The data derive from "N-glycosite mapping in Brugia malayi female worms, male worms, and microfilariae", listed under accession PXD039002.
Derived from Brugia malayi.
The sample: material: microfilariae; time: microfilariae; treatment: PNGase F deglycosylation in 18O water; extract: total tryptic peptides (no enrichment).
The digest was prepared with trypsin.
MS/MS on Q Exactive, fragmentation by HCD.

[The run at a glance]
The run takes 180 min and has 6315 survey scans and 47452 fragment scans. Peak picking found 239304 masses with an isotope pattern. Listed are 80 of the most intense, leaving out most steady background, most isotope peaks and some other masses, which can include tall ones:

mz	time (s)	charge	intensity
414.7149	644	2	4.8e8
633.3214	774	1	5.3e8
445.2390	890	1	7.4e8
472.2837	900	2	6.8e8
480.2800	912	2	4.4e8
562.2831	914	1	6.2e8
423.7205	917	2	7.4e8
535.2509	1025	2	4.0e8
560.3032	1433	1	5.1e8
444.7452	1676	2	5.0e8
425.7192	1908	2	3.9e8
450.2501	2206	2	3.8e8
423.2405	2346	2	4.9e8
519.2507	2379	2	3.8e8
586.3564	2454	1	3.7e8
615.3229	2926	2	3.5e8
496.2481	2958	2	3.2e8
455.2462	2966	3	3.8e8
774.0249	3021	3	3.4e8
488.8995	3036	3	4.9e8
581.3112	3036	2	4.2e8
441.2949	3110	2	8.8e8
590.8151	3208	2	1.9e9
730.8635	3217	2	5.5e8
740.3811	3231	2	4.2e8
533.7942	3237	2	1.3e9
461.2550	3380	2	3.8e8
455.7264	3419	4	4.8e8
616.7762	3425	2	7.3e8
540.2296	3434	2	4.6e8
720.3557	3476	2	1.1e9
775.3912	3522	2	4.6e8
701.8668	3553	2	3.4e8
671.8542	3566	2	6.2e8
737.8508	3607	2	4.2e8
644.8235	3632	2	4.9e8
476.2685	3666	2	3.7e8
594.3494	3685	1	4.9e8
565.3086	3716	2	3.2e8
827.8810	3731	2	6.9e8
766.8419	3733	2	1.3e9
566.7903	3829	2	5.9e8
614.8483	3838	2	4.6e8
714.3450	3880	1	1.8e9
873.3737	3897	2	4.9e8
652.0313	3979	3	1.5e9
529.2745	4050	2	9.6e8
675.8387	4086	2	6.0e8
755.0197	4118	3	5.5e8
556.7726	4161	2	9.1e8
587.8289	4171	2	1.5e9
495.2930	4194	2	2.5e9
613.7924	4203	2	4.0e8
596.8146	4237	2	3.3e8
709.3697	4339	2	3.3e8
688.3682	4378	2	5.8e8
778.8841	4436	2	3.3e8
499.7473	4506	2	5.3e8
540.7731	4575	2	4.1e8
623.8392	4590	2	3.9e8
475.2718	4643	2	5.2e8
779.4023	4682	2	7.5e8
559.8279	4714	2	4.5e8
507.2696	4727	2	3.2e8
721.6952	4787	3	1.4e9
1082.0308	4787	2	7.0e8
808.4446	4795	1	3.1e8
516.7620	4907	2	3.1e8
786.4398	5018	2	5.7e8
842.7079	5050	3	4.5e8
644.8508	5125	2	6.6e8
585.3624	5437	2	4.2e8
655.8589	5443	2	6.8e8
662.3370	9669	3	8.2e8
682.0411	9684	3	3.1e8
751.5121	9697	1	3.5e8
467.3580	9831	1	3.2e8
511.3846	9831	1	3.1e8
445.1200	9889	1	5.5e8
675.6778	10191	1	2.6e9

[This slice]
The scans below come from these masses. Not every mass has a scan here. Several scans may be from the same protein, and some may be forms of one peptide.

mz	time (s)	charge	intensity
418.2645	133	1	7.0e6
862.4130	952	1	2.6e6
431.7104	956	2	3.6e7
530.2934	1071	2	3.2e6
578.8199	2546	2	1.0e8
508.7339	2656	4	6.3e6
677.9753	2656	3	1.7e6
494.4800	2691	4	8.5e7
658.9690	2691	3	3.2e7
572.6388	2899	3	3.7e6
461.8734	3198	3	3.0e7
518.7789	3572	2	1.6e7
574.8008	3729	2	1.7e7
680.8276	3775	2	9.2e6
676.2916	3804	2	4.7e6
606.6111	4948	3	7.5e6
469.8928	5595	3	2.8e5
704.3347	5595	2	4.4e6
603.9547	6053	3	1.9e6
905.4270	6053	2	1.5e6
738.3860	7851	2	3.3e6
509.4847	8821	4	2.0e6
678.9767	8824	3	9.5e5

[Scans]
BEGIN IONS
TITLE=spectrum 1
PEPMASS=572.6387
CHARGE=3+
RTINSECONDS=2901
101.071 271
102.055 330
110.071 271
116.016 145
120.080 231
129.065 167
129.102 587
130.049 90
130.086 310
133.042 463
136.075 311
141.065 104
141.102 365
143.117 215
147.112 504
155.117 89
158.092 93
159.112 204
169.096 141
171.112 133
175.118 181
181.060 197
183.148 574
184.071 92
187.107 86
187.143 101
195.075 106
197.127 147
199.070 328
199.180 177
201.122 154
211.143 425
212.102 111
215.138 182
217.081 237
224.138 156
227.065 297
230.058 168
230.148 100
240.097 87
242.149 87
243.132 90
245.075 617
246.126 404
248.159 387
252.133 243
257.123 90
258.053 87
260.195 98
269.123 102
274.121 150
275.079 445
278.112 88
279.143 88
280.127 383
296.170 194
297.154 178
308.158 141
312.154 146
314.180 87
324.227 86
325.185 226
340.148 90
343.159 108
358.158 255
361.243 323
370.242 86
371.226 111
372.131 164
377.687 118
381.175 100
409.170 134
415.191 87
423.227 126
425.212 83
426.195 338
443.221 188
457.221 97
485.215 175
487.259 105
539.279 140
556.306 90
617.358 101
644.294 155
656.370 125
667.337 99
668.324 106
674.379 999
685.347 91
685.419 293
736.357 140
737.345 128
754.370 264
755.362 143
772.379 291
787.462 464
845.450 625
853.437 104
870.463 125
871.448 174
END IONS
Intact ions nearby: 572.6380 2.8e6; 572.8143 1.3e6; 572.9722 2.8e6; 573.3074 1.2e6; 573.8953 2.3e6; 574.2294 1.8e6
Peaks accounted for:
y1 +K	147.11
y2 +T	248.16
y3 +I	361.24
y6 +NPI	685.42
y7 +C[+57.0215]	845.45
y7 2+	423.23
b2 +QK[+57.0215]	314.18
b3 +E	443.22
b4 +L	556.31
b5 +E	685.35
b6 +S	772.38
b7 +V	871.45
y1-H2O	129.10
y1-NH3	130.09
y2-H2O	230.15
b2-H2O	296.17
b2-NH3	297.15
b3-H2O	425.21
b3-NH3	426.20
b4-NH3	539.28
b5-H2O	667.34
b5-NH3	668.32
b6-H2O	754.37
b6-H2O 2+	377.69
b7-H2O	853.44
a1	101.07
internal-PII	324.23
internal-NPI	325.19
internal-C[+57.0215]NP	372.13
internal-C[+57.0215]NPI	485.22
imm. E	102.06
imm. C(cam)	133.04
Suggested sequence: QK[+57.0215]ELESVC[+57.0215]NPIITK, probability 75%
From: Heat shock 70 kDa protein (HSP70, P27541), if the peptide is right

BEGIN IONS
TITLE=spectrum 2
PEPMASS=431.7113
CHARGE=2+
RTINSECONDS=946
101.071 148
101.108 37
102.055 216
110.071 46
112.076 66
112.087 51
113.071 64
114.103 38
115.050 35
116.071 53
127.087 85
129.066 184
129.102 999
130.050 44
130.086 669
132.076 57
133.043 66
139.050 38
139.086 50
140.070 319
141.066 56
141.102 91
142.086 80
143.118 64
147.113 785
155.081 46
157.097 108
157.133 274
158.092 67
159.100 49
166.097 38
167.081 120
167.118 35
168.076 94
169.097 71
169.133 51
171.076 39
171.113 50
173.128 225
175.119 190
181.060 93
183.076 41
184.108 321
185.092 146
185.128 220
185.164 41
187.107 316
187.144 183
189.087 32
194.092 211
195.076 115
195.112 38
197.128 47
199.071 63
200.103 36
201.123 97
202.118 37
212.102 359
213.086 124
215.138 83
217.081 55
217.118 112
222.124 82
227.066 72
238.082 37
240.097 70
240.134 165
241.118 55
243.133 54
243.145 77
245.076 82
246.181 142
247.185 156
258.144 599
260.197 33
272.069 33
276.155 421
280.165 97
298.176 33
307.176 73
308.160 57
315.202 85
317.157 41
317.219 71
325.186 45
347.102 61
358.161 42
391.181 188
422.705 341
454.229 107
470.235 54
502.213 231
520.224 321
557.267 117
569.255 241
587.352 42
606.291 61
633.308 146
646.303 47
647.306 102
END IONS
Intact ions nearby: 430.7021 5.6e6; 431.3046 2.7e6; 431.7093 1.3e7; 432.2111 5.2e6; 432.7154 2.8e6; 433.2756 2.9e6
Peaks accounted for:
y1 +K	147.11
y2 +E	276.16
y3 +D	391.18
y4 +E	520.22
y5 +I	633.31
y5 2+	317.16
y1-H2O	129.10
y1-NH3	130.09
y2-H2O	258.14
y4-H2O	502.21
b2-H2O	212.10
b2-NH3	213.09
b3-H2O	325.19
b4-H2O	454.23
b5-H2O	569.26
a1	101.07
a2	202.12
a3	315.20
precursor-H2O 2+	422.71
internal-IED	358.16
imm. K	101.11
imm. E	102.06
Suggested sequence: QTIEDEK, probability 99%
From: Heat shock 70 kDa protein (HSP70, P27541)

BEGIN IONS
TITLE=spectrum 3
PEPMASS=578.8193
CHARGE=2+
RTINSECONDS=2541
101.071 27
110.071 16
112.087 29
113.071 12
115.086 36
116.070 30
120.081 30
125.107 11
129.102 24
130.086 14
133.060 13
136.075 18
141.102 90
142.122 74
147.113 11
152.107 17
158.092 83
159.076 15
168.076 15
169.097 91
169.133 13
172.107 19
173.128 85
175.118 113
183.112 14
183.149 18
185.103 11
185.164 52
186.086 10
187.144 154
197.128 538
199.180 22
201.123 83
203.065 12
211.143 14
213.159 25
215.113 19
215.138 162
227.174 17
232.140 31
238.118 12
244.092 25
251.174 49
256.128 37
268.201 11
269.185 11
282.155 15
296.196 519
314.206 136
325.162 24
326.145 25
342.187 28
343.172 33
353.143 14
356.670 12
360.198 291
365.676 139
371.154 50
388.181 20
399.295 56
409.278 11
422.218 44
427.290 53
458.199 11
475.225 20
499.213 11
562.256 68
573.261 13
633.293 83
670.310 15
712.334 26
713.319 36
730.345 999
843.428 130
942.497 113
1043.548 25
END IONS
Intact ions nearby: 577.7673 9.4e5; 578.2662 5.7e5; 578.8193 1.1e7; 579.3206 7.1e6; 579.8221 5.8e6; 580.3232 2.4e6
Peaks accounted for:
y1 +R	175.12
y2 +G	232.14
y3 +Q	360.20
y4 +D	475.23
y5 +S	562.26
y6 +A	633.29
y7 +P	730.35
y7 2+	365.68
y8 +L	843.43
y8 2+	422.22
y9 +V	942.50
y10 +T	1043.55
b2 +IT	215.14
b3 +V	314.21
b4 +L	427.29
y1-NH3	158.09
y2-NH3	215.11
y3-H2O	342.19
y3-NH3	343.17
y4-NH3	458.20
y7-H2O	712.33
y7-NH3	713.32
y7-H2O 2+	356.67
b2-H2O	197.13
b3-H2O	296.20
b4-H2O	409.28
a2	187.14
a4	399.30
internal-PA-CO	141.10
internal-AS	159.08
internal-PA	169.10
internal-TV-CO	173.13
internal-TV-H2O	183.11
internal-LP-CO	183.15
internal-VL-CO	185.16
internal-QG	186.09
internal-TV	201.12
internal-SD	203.07
internal-LP	211.14
internal-VL	213.16
internal-PAS-H2O	238.12
internal-DQ	244.09
internal-PAS	256.13
internal-PASD	371.15
internal-PASDQ	499.21
imm. Q	101.07
imm. R-NH3	112.09
Suggested sequence: ITVLPASDQGR, probability 99%
From: Papain family cysteine protease containing protein (Bm8172, A0A4E9FW17)

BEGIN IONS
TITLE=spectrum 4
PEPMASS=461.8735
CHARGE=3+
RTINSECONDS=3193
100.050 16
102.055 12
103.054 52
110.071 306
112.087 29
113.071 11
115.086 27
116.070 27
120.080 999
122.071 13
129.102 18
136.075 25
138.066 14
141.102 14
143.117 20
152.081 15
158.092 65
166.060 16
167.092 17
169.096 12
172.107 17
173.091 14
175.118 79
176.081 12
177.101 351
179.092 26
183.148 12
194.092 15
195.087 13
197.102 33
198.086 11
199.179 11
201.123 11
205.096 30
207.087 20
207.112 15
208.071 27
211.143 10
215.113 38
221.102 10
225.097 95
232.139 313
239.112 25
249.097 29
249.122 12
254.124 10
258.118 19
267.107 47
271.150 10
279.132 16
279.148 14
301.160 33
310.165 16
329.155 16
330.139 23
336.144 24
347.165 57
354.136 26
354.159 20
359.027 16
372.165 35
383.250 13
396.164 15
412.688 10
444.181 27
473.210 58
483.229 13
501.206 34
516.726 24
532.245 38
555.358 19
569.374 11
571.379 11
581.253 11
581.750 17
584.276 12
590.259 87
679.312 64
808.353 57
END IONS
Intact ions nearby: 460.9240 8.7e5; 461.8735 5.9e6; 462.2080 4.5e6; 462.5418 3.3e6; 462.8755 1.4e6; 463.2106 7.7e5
Peaks accounted for: no assignments
Suggested sequence: not identified

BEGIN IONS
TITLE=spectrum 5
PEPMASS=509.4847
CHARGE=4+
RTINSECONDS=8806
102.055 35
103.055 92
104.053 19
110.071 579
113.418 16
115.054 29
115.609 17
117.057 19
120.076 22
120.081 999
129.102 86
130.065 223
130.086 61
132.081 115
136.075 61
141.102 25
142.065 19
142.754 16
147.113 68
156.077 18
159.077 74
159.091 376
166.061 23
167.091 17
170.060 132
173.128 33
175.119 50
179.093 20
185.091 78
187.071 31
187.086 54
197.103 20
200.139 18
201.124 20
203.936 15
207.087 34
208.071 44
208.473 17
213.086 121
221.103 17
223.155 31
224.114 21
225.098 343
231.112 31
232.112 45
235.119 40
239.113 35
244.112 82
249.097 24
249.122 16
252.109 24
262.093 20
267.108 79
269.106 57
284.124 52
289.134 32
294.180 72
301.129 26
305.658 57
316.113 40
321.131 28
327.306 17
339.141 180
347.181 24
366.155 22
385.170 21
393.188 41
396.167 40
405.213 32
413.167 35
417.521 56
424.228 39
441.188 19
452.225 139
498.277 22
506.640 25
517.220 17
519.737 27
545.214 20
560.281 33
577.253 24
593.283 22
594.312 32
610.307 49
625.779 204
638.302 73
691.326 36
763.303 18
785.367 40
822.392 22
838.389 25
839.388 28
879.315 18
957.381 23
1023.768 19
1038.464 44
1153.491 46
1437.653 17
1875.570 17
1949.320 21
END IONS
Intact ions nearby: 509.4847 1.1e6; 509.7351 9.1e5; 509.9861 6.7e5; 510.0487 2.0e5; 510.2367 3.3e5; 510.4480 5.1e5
Peaks accounted for:
y1 +K	147.11
y2 +F	294.18
y4 +HE	560.28
y5 +M	691.33
y5 3+	231.11
y6 +F	838.39
y8 +AE	1038.46
y8 2+	519.74
y9 +D	1153.49
y9 2+	577.25
y9 3+	385.17
y10 2+ +P	625.78
y10 3+	417.52
b2 +SH	225.10
b3 +N	339.14
b4 +L	452.23
b5 +W	638.30
b6 +F	785.37
b6 2+	393.19
y1-H2O	129.10
y1-NH3	130.09
y3-H2O	405.21
b2-H2O	207.09
b3-H2O	321.13
a2	197.10
a4	424.23
a5	610.31
internal-DA-CO	159.08
internal-PD-CO	185.09
internal-DA	187.07
internal-PD	213.09
internal-HN-CO	224.11
internal-HE-CO	239.11
internal-HE-H2O	249.10
internal-HN	252.11
internal-HE	267.11
internal-MH	269.11
internal-PDA	284.12
internal-DAE	316.11
internal-PDAE	413.17
internal-EFMH	545.21
imm. E	102.06
imm. M	104.05
imm. H	110.07
imm. F	120.08
imm. W	159.09
Suggested sequence: SHNLWFPDAEFMHEFK, probability 99%
From: Complex I-49kD (Bm1_25145, A0A0K0JGT8)

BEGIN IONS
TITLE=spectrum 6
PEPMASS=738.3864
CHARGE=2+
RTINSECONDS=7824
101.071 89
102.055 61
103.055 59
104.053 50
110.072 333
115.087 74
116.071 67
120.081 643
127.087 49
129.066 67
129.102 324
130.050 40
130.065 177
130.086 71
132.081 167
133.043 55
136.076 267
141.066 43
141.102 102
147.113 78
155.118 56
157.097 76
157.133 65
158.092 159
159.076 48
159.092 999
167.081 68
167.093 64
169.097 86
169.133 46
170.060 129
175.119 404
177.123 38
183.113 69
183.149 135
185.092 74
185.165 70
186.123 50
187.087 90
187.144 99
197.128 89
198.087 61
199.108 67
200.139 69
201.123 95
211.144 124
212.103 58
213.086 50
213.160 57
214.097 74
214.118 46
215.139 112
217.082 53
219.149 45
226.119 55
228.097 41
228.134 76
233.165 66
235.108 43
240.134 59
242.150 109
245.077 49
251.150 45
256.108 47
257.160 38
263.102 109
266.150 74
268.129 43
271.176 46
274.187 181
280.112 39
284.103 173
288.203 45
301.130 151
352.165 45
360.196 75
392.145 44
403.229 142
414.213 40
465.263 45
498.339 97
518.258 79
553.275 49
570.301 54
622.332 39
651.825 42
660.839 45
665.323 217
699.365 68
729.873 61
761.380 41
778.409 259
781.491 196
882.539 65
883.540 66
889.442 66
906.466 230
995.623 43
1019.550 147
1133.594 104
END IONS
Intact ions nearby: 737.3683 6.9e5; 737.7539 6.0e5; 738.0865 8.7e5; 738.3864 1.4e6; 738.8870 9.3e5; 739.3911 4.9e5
Peaks accounted for:
y1 +R	175.12
y2 +V	274.19
y3 +E	403.23
y4 +D	518.26
y5 +F	665.32
y6 +I	778.41
y7 +Q	906.47
y8 +L	1019.55
y9 +N	1133.59
b2 +GV	157.10
b5 +WNL	570.30
y1-NH3	158.09
y2-NH3	257.16
y6-NH3	761.38
y7-NH3	889.44
y10-NH3 2+	651.83
b5-NH3	553.28
a2	129.10
precursor-NH3 2+	729.87
internal-NL-CO	200.14
internal-DE-CO	217.08
internal-NL	228.13
internal-FD-CO	235.11
internal-LQ	242.15
internal-DE	245.08
internal-FD	263.10
internal-WN	301.13
internal-FDE	392.15
internal-WNL	414.21
imm. Q	101.07
imm. E	102.06
imm. F	120.08
imm. W	159.09
Suggested sequence: GVWNLQIFDEVR, probability 99%
From: Signal peptidase complex catalytic subunit SEC11 (bma-sec-11, A0A0J9Y5K5)
Further peaks fit a co-eluting peptide: KEDLAAALSSASAITPSVPIIR [z=3] - y2 288.20, y4 498.34, b7 699.37, y7 781.49, y8 882.54, y9 995.62

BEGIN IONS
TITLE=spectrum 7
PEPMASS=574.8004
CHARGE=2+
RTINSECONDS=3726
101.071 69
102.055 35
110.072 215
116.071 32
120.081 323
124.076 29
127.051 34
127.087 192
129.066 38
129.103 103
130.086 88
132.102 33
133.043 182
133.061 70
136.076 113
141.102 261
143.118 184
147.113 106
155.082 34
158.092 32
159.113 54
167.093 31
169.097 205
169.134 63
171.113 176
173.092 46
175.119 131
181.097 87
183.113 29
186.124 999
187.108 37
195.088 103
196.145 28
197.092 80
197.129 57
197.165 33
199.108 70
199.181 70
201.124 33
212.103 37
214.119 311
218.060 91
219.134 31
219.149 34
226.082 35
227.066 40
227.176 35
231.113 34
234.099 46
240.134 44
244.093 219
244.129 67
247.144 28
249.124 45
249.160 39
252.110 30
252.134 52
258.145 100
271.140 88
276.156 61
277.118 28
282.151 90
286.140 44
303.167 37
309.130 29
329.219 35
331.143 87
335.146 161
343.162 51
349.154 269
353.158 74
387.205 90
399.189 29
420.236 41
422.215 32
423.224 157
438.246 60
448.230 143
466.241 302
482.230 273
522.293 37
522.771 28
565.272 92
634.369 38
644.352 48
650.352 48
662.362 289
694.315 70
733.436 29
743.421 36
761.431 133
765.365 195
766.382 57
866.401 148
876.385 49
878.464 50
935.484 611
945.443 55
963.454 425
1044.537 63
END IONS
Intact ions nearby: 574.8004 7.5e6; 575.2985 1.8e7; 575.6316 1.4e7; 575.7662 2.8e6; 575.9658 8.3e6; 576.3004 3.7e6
Peaks accounted for:
y1 +K	147.11
y2 +E	276.16
y3 +F	423.22
y4 +V	522.29
y5 +Q	650.35
y7 +ID	878.46
y8 +G	935.48
b2 +NV	214.12
b3 +G	271.14
y1-H2O	129.10
y1-NH3	130.09
y2-H2O	258.15
b2-NH3	197.09
b5-NH3	482.23
a2	186.12
internal-GID	286.14
internal-DQV	343.16
imm. Q	101.07
imm. E	102.06
imm. F	120.08
Suggested sequence: NVGIDQVFEK, probability 99%
From: Complex I-49kD (Bm1_25145, A0A0K0JGT8)
Further peaks fit a co-eluting peptide: HGGTIPVVPTAEFQDR [z=3] - y1 175.12, b2 195.09, b3 252.11, b4 353.16, b5 466.24, y4 565.27, b7 662.36, y5 694.32, b8 761.43, y7 866.40, y8 963.45

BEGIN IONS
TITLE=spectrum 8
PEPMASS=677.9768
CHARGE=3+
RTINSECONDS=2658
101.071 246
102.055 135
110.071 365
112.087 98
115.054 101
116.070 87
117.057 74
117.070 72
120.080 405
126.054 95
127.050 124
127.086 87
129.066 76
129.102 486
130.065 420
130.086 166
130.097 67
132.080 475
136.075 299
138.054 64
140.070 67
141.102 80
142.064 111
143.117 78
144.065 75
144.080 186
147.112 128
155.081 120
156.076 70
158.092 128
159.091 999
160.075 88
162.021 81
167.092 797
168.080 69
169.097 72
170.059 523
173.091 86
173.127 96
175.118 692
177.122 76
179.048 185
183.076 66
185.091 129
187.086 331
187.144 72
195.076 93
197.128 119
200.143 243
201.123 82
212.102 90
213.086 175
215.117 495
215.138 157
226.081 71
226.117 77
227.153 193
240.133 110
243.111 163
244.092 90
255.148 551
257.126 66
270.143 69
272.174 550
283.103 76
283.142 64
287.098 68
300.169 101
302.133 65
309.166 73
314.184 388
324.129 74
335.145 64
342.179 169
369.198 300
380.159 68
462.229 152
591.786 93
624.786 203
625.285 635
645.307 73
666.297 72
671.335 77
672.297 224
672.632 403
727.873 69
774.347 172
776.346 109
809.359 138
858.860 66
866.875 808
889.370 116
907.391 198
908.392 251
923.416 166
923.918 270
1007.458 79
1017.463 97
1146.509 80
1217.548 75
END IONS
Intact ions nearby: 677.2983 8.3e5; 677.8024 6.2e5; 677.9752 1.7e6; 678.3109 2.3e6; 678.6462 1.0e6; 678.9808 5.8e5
Peaks accounted for:
y1 +R	175.12
y2 +H[+57.0215]	369.20
y4 +FE	645.31
y5 +E	774.35
y6 +D	889.37
y7 +K	1017.46
y8 +E	1146.51
y9 +A	1217.55
y13 2+	809.36
y14 2+ +D	866.88
y15 2+ +L	923.42
b2 +WL	300.17
y1-NH3	158.09
a2	272.17
precursor-NH3 3+	672.30
internal-DGN	287.10
internal-TAE	302.13
imm. Q	101.07
imm. E	102.06
imm. H	110.07
imm. R-NH3	112.09
imm. F	120.08
imm. W	159.09
precursor-NH3 3+ 13C	672.63
y15 2+ 13C	923.92
Suggested sequence: WLDGNQTAEKDEFEH[+57.0215]R, probability 90%
From: Heat shock 70 kDa protein (HSP70, P27541)

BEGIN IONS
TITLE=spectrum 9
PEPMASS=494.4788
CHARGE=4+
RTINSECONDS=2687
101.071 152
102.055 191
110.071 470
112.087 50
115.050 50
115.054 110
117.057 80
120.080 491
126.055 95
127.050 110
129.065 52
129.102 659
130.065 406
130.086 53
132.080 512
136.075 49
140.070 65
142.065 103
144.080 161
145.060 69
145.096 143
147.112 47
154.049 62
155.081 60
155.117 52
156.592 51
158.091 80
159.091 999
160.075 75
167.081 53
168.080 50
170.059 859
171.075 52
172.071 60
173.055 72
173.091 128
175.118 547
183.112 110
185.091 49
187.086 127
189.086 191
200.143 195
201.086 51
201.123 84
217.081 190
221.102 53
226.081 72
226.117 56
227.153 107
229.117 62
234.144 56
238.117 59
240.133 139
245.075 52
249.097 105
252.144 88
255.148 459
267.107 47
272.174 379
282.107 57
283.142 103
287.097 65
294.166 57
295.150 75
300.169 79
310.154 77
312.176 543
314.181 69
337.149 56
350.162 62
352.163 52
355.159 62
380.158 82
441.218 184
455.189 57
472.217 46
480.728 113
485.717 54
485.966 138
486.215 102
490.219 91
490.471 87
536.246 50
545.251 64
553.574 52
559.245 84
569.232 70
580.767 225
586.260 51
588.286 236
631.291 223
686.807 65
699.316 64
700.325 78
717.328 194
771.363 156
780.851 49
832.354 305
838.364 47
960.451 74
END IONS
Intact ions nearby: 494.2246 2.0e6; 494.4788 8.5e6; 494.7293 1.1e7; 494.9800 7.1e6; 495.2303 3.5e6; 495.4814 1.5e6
Relative to scan 8, the neutral mass is about 57.02 Da lighter. The peaks in common include that scan's b2 and y1. Shifted by that mass: that scan's y2 to 312.18, y4 to 588.29, y5 to 717.33, y6 to 832.35, y7 to 960.45.
Peaks accounted for:
y1 +R	175.12
y2 +H	312.18
y2 2+	156.59
y3 +E	441.22
y4 +F	588.29
y5 +E	717.33
y6 +D	832.35
y7 +K	960.45
y7 2+	480.73
y8 2+ +E	545.25
y9 2+ +A	580.77
y10 2+ +T	631.29
y13 2+ +GNQ	780.85
y14 2+ +D	838.36
y14 3+	559.25
b2 +WL	300.17
b4 +DG	472.22
b5 +N	586.26
y1-NH3	158.09
y2-H2O	294.17
y2-NH3	295.15
y5-H2O	699.32
y5-H2O 2+	350.16
y8-H2O 2+	536.25
y11-NH3 2+	686.81
b5-NH3	569.23
a2	272.17
precursor-NH3 4+	490.22
internal-DG-CO	145.06
internal-TA-CO	145.10
internal-TA-H2O	155.08
internal-GN	172.07
internal-DG	173.06
internal-TA	173.09
internal-AE	201.09
internal-LD-CO	201.12
internal-DE-CO	217.08
internal-LD	229.12
internal-DE	245.08
internal-EH-H2O	249.10
internal-EH	267.11
internal-DGN	287.10
imm. Q	101.07
imm. E	102.06
imm. H	110.07
imm. R-NH3	112.09
imm. F	120.08
imm. W	159.09
precursor-NH3 4+ 13C	490.47
Suggested sequence: WLDGNQTAEKDEFEHR, probability 99%
From: Heat shock 70 kDa protein (HSP70, P27541)

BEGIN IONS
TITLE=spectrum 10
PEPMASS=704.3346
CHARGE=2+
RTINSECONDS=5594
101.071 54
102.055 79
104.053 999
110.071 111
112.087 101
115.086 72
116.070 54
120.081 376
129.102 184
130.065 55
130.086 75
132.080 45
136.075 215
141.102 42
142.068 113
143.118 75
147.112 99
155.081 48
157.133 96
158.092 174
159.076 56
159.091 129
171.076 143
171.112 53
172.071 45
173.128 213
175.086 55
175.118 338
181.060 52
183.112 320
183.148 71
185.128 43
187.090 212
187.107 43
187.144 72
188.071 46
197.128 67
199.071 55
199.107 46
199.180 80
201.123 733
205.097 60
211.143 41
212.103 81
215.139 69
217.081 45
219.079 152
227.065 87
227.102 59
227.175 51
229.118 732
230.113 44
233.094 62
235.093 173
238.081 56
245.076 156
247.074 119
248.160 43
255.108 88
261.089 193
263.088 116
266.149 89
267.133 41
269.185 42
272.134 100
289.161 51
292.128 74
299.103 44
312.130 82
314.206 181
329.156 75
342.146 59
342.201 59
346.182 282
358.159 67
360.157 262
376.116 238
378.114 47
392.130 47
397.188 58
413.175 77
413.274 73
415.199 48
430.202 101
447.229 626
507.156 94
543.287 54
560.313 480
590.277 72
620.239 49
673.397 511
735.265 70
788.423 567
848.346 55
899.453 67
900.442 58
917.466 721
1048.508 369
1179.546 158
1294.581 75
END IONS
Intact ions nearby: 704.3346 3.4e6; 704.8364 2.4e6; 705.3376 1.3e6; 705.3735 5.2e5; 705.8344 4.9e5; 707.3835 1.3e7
Peaks accounted for:
y1 +R	175.12
y2 +N	289.16
y3 +G	346.18
y4 +T	447.23
y5 +L	560.31
y6 +L	673.40
y7 +D	788.42
y8 +E	917.47
y9 +M	1048.51
y10 +M	1179.55
y10 2+	590.28
y11 +D	1294.58
b2 +LD	229.12
b3 +M	360.16
b5 +ME	620.24
b6 +D	735.27
b7 +L	848.35
y1-NH3	158.09
y2-NH3	272.13
y3-NH3	329.16
y4-NH3	430.20
y5-NH3	543.29
y8-H2O	899.45
y8-NH3	900.44
b3-H2O	342.15
a2	201.12
internal-TG	159.08
internal-GN	172.07
internal-LT-CO	187.14
internal-LT-H2O	197.13
internal-LL-CO	199.18
internal-LT	215.14
internal-ED-CO	217.08
internal-DM-CO	219.08
internal-ED-H2O	227.07
internal-LL	227.18
internal-ME-CO	233.09
internal-MM-CO	235.09
internal-ED	245.08
internal-DM	247.07
internal-ME	261.09
internal-MM	263.09
internal-DLL	342.20
internal-EDL	358.16
internal-MED	376.12
internal-DMM	378.11
internal-MME	392.13
internal-DMME	507.16
imm. E	102.06
imm. M	104.05
imm. R-NH3	112.09
Suggested sequence: LDMMEDLLTGNR, probability 99%
From: Complex I-49kD (Bm1_25145, A0A0K0JGT8)

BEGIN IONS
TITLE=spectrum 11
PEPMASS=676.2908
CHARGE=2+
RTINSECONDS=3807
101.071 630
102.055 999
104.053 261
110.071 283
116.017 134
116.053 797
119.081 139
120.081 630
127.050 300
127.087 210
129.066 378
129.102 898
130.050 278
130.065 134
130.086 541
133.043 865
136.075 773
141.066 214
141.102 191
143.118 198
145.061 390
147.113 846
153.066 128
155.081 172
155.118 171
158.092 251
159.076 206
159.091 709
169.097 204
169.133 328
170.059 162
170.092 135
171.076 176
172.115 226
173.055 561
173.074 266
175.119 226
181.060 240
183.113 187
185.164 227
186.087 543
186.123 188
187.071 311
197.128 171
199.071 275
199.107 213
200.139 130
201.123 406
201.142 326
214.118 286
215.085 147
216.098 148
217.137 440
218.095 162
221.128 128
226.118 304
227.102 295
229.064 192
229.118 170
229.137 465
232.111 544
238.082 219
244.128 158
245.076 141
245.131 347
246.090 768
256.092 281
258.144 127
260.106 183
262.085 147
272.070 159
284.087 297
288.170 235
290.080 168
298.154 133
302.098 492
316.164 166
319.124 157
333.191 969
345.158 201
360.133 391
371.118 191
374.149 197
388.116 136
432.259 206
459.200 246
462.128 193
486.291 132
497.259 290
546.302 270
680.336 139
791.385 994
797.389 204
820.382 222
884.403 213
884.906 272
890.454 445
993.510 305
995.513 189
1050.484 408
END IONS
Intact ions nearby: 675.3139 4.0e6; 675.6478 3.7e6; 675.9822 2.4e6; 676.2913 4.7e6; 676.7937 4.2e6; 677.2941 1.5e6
Peaks accounted for:
y1 +K	147.11
y2 +W	333.19
y3 +V	432.26
y4 +N	546.30
y6 +NM	791.39
y7 +V	890.45
y8 +C[+57.0215]	1050.48
b2 +DG	173.06
b3 +E	302.10
b4 +C[+57.0215]	462.13
y1-H2O	129.10
y1-NH3	130.09
y2-NH3	316.16
b3-H2O	284.09
a2	145.06
internal-VNM	345.16
internal-NMN	360.13
internal-C[+57.0215]VN	374.15
internal-VNMN	459.20
imm. E	102.06
imm. M	104.05
imm. C(cam)	133.04
imm. W	159.09
Suggested sequence: DGEC[+57.0215]VNMNVWK, probability 99%
From: Bm3881 (Bm3881, A0A0J9XY84)

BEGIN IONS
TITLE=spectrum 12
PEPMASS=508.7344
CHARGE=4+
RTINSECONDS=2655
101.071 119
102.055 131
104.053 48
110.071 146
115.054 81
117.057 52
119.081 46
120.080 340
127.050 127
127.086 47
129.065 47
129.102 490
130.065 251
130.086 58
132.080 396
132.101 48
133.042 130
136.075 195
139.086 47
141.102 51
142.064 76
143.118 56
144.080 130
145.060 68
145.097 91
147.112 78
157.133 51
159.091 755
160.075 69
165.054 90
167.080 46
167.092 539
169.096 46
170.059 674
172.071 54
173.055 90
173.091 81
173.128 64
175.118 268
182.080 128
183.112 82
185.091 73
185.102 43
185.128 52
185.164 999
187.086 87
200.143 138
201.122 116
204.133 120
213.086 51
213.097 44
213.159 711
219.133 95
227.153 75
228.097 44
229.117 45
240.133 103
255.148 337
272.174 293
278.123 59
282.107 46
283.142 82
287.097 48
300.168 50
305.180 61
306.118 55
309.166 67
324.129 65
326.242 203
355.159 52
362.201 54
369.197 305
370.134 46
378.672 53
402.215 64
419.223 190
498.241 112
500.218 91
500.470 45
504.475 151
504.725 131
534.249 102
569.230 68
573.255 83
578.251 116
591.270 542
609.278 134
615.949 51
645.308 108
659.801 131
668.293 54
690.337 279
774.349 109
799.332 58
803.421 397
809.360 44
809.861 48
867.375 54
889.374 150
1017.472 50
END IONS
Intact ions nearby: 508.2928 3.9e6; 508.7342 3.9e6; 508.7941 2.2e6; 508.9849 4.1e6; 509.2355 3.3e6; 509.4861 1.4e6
Same neutral mass as scan 8, in a different charge state and at about the same time. Shared peaks include scan 8's b2, y1, y2, y4, y5, y6, y7 and y13 2+.
Peaks accounted for:
y1 +R	175.12
y2 +H[+57.0215]	369.20
y2 2+	185.10
y3 +E	498.24
y4 +F	645.31
y5 +E	774.35
y6 +D	889.37
y7 +K	1017.47
y9 2+ +AE	609.28
y10 2+ +T	659.80
y13 2+ +GNQ	809.36
y14 3+ +D	578.25
y15 3+ +L	615.95
b2 +WL	300.17
y5-H2O 2+	378.67
b5-NH3	569.23
a2	272.17
precursor-NH3 4+	504.48
internal-DGN	287.10
imm. Q	101.07
imm. E	102.06
imm. H	110.07
imm. F	120.08
imm. W	159.09
precursor-NH3 4+ 13C	504.73
y13 2+ 13C	809.86
Suggested sequence: WLDGNQTAEKDEFEH[+57.0215]R, probability 90%
From: Heat shock 70 kDa protein (HSP70, P27541)

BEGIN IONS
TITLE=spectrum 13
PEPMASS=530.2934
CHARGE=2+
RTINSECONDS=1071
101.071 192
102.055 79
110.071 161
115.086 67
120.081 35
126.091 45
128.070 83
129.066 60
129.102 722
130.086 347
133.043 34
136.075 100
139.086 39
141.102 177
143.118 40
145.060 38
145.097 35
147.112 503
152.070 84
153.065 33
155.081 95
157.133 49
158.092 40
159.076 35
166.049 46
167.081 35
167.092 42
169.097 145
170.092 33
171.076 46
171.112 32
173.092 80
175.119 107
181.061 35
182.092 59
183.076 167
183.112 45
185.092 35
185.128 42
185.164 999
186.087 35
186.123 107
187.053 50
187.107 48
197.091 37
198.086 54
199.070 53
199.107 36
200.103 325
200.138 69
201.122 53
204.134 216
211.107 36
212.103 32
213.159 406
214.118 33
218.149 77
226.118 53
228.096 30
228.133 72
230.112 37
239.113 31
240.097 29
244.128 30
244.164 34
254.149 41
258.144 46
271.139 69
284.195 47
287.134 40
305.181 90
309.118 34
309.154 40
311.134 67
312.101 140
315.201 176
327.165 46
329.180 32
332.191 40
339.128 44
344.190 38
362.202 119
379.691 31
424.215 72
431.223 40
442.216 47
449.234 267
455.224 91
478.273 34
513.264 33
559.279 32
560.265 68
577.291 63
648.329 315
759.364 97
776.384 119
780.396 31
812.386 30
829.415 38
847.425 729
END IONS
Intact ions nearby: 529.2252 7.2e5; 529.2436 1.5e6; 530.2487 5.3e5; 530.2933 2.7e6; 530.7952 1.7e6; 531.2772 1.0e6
Peaks accounted for: no assignments
Suggested sequence: unassigned

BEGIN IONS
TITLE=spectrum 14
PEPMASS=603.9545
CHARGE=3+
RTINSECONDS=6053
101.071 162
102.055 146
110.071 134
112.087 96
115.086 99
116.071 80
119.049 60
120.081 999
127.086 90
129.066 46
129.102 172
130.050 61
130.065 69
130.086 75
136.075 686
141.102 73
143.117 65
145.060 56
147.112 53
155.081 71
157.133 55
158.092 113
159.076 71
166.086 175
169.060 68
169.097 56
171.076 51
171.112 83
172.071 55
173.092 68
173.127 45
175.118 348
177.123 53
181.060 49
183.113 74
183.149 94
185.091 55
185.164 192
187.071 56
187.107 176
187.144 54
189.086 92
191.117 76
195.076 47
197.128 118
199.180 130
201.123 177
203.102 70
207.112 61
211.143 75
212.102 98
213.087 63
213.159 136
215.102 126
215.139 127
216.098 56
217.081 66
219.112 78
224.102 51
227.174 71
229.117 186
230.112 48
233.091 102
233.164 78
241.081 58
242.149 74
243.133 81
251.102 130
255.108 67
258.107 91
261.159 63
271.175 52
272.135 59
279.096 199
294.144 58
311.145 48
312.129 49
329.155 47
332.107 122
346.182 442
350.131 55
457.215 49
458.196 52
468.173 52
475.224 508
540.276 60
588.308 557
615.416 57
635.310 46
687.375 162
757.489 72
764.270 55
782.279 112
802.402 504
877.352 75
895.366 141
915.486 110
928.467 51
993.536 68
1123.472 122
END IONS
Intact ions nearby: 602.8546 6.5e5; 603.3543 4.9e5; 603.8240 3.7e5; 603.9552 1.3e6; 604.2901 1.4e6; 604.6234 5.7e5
Peaks accounted for:
y1 +R	175.12
y3 +GN	346.18
y4 +E	475.22
y5 +I	588.31
y6 +V	687.38
y7 +D	802.40
y8 +I	915.49
b2 +YD	279.10
b3 +A	350.13
b7	782.28
b8 +L	895.37
b10 +ID	1123.47
y1-NH3	158.09
y2-NH3	272.14
y3-NH3	329.16
y4-H2O	457.22
y4-NH3	458.20
b7-H2O	764.27
b8-H2O	877.35
a2	251.10
internal-SED	332.11
imm. E	102.06
imm. R-NH3	112.09
imm. Y	136.08
Suggested sequence: YDATSEDLIDVIEGNR, probability 99%
From: Bm13853 (Bm13853, A0A1P6BIZ8)

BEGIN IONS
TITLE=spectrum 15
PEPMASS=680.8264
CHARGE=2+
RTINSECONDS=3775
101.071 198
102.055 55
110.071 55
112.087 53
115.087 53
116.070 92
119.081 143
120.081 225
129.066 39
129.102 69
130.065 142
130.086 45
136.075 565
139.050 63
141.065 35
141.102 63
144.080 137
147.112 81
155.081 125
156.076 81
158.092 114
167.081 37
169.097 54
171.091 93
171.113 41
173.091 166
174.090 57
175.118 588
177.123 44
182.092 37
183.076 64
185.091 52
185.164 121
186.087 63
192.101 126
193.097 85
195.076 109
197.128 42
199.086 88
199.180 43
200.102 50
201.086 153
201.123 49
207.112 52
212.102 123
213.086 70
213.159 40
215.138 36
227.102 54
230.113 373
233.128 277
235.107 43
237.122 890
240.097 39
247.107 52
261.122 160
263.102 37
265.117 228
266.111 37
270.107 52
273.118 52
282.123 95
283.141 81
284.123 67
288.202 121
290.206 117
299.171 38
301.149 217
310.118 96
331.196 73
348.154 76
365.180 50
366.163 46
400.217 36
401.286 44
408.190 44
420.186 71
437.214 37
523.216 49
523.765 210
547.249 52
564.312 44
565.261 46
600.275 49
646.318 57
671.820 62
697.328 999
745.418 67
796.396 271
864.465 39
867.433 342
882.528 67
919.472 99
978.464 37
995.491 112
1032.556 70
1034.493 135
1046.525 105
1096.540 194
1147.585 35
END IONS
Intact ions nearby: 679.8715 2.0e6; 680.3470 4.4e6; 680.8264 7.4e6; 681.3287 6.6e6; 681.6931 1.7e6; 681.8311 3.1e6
Peaks accounted for:
y1 +R	175.12
y3 +FD	437.21
y4 +Y	600.28
y5 +P	697.33
y6 +V	796.40
y7 +A	867.43
y8 +Q	995.49
y9 +T	1096.54
b2 +TY	265.12
b3 +T	366.16
b5 +QA	565.26
y1-NH3	158.09
y2-NH3	273.12
y3-NH3	420.19
y8-NH3	978.46
b2-H2O	247.11
b3-H2O	348.15
b5-H2O	547.25
b6-H2O	646.32
a2	237.12
precursor-H2O 2+	671.82
internal-AV	171.11
internal-VP	197.13
internal-QA	200.10
internal-TQ-H2O	212.10
internal-TQ	230.11
internal-PY-CO	233.13
internal-FD-CO	235.11
internal-PY	261.12
internal-FD	263.10
internal-TQA-H2O	283.14
internal-QAV	299.17
internal-TQA	301.15
internal-TQAV	400.22
internal-PYF	408.19
internal-PYFD	523.22
imm. Q	101.07
imm. R-NH3	112.09
imm. F	120.08
imm. Y	136.08
Suggested sequence: TYTQAVPYFDR, probability 90%
From: Complex I-49kD (Bm1_25145, A0A0K0JGT8)

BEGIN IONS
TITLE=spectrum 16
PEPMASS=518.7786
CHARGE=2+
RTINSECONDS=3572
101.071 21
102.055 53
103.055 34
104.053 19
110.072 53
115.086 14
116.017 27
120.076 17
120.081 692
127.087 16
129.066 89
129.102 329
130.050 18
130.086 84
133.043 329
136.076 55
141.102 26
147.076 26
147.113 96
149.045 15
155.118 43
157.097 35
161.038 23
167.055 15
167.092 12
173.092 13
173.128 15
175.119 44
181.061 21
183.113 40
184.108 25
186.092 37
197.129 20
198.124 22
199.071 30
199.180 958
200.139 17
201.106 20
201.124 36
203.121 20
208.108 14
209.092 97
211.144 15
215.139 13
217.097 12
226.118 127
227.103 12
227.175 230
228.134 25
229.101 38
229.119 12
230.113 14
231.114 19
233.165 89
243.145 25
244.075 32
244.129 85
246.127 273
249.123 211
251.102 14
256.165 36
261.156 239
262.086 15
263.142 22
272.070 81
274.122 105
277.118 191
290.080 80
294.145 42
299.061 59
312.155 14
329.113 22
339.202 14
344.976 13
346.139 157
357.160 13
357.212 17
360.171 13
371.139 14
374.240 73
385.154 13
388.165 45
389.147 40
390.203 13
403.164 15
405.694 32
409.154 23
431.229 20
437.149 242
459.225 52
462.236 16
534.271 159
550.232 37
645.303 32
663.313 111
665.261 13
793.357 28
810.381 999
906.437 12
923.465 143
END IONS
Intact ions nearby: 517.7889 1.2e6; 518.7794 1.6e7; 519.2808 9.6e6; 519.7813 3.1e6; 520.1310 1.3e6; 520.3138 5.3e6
Peaks accounted for:
y1 +K	147.11
y2 +N	261.16
y4 +C[+57.0215]L	534.27
y6 +FE	810.38
y6 2+	405.69
y7 +I	923.47
y7 2+	462.24
b2 +II	227.18
b3 +F	374.24
b5 +EC[+57.0215]	663.31
y1-H2O	129.10
y1-NH3	130.09
y2-H2O	243.15
y2-NH3	244.13
y3-NH3	357.21
y6-NH3	793.36
y7-NH3	906.44
b5-H2O	645.30
a2	199.18
internal-LN-CO	200.14
internal-LN	228.13
internal-C[+57.0215]L-CO	246.13
internal-FE-CO	249.12
internal-EC[+57.0215]-CO	262.09
internal-EC[+57.0215]-H2O	272.07
internal-C[+57.0215]L	274.12
internal-FE	277.12
internal-EC[+57.0215]	290.08
internal-EC[+57.0215]L-H2O	385.15
internal-C[+57.0215]LN	388.17
internal-IFE	390.20
internal-EC[+57.0215]L	403.16
internal-FEC[+57.0215]	437.15
internal-IFEC[+57.0215]	550.23
imm. E	102.06
imm. F	120.08
imm. C(cam)	133.04
Suggested sequence: IIFEC[+57.0215]LNK, probability 99%
From: Complex I-49kD (Bm1_25145, A0A0K0JGT8)

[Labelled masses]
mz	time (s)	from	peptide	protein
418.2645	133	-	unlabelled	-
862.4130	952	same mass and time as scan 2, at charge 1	QTIEDEK	HSP70
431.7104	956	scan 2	QTIEDEK	HSP70
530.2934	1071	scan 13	unlabelled	-
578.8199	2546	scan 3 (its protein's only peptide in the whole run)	ITVLPASDQGR	Papain family cysteine protease containing protein (A0A4E9FW17) (rests on one peptide)
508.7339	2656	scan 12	WLDGNQTAEKDEFEH[+57.0215]R	HSP70
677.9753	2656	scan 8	WLDGNQTAEKDEFEH[+57.0215]R	HSP70
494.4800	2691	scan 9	WLDGNQTAEKDEFEHR	HSP70
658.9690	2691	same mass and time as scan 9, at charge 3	WLDGNQTAEKDEFEHR	HSP70
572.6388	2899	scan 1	QK[+57.0215]ELESVC[+57.0215]NPIITK (uncertain)	HSP70, if the peptide is right
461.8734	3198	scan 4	unlabelled	-
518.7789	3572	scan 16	IIFEC[+57.0215]LNK	Complex I-49kD (A0A0K0JGT8)
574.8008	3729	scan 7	NVGIDQVFEK	Complex I-49kD (A0A0K0JGT8)
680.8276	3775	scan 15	TYTQAVPYFDR	Complex I-49kD (A0A0K0JGT8)
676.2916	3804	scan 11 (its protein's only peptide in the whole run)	DGEC[+57.0215]VNMNVWK	Bm3881 (A0A0J9XY84) (rests on one peptide)
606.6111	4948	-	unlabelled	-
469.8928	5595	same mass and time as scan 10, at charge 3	LDMMEDLLTGNR	Complex I-49kD (A0A0K0JGT8)
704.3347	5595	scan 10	LDMMEDLLTGNR	Complex I-49kD (A0A0K0JGT8)
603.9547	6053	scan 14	YDATSEDLIDVIEGNR	Bm13853 (A0A1P6BIZ8)
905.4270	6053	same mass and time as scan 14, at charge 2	YDATSEDLIDVIEGNR	Bm13853 (A0A1P6BIZ8)
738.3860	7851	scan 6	GVWNLQIFDEVR	bma-sec-11
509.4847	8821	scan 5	SHNLWFPDAEFMHEFK	Complex I-49kD (A0A0K0JGT8)
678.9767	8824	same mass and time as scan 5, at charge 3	SHNLWFPDAEFMHEFK	Complex I-49kD (A0A0K0JGT8)

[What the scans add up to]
- Scans 2, 8, 9 and 12: 2 peptides of Heat shock 70 kDa protein (HSP70, P27541). These scans cover residues 550-556 and 579-594 of its 644 residues. Scan 1 may belong here too.
- Scans 5, 7, 10, 15 and 16: 5 peptides of Complex I-49kD (Bm1_25145, A0A0K0JGT8). These scans cover residues 29-44, 63-72, 141-151, 268-279 and 356-363 of its 476 residues.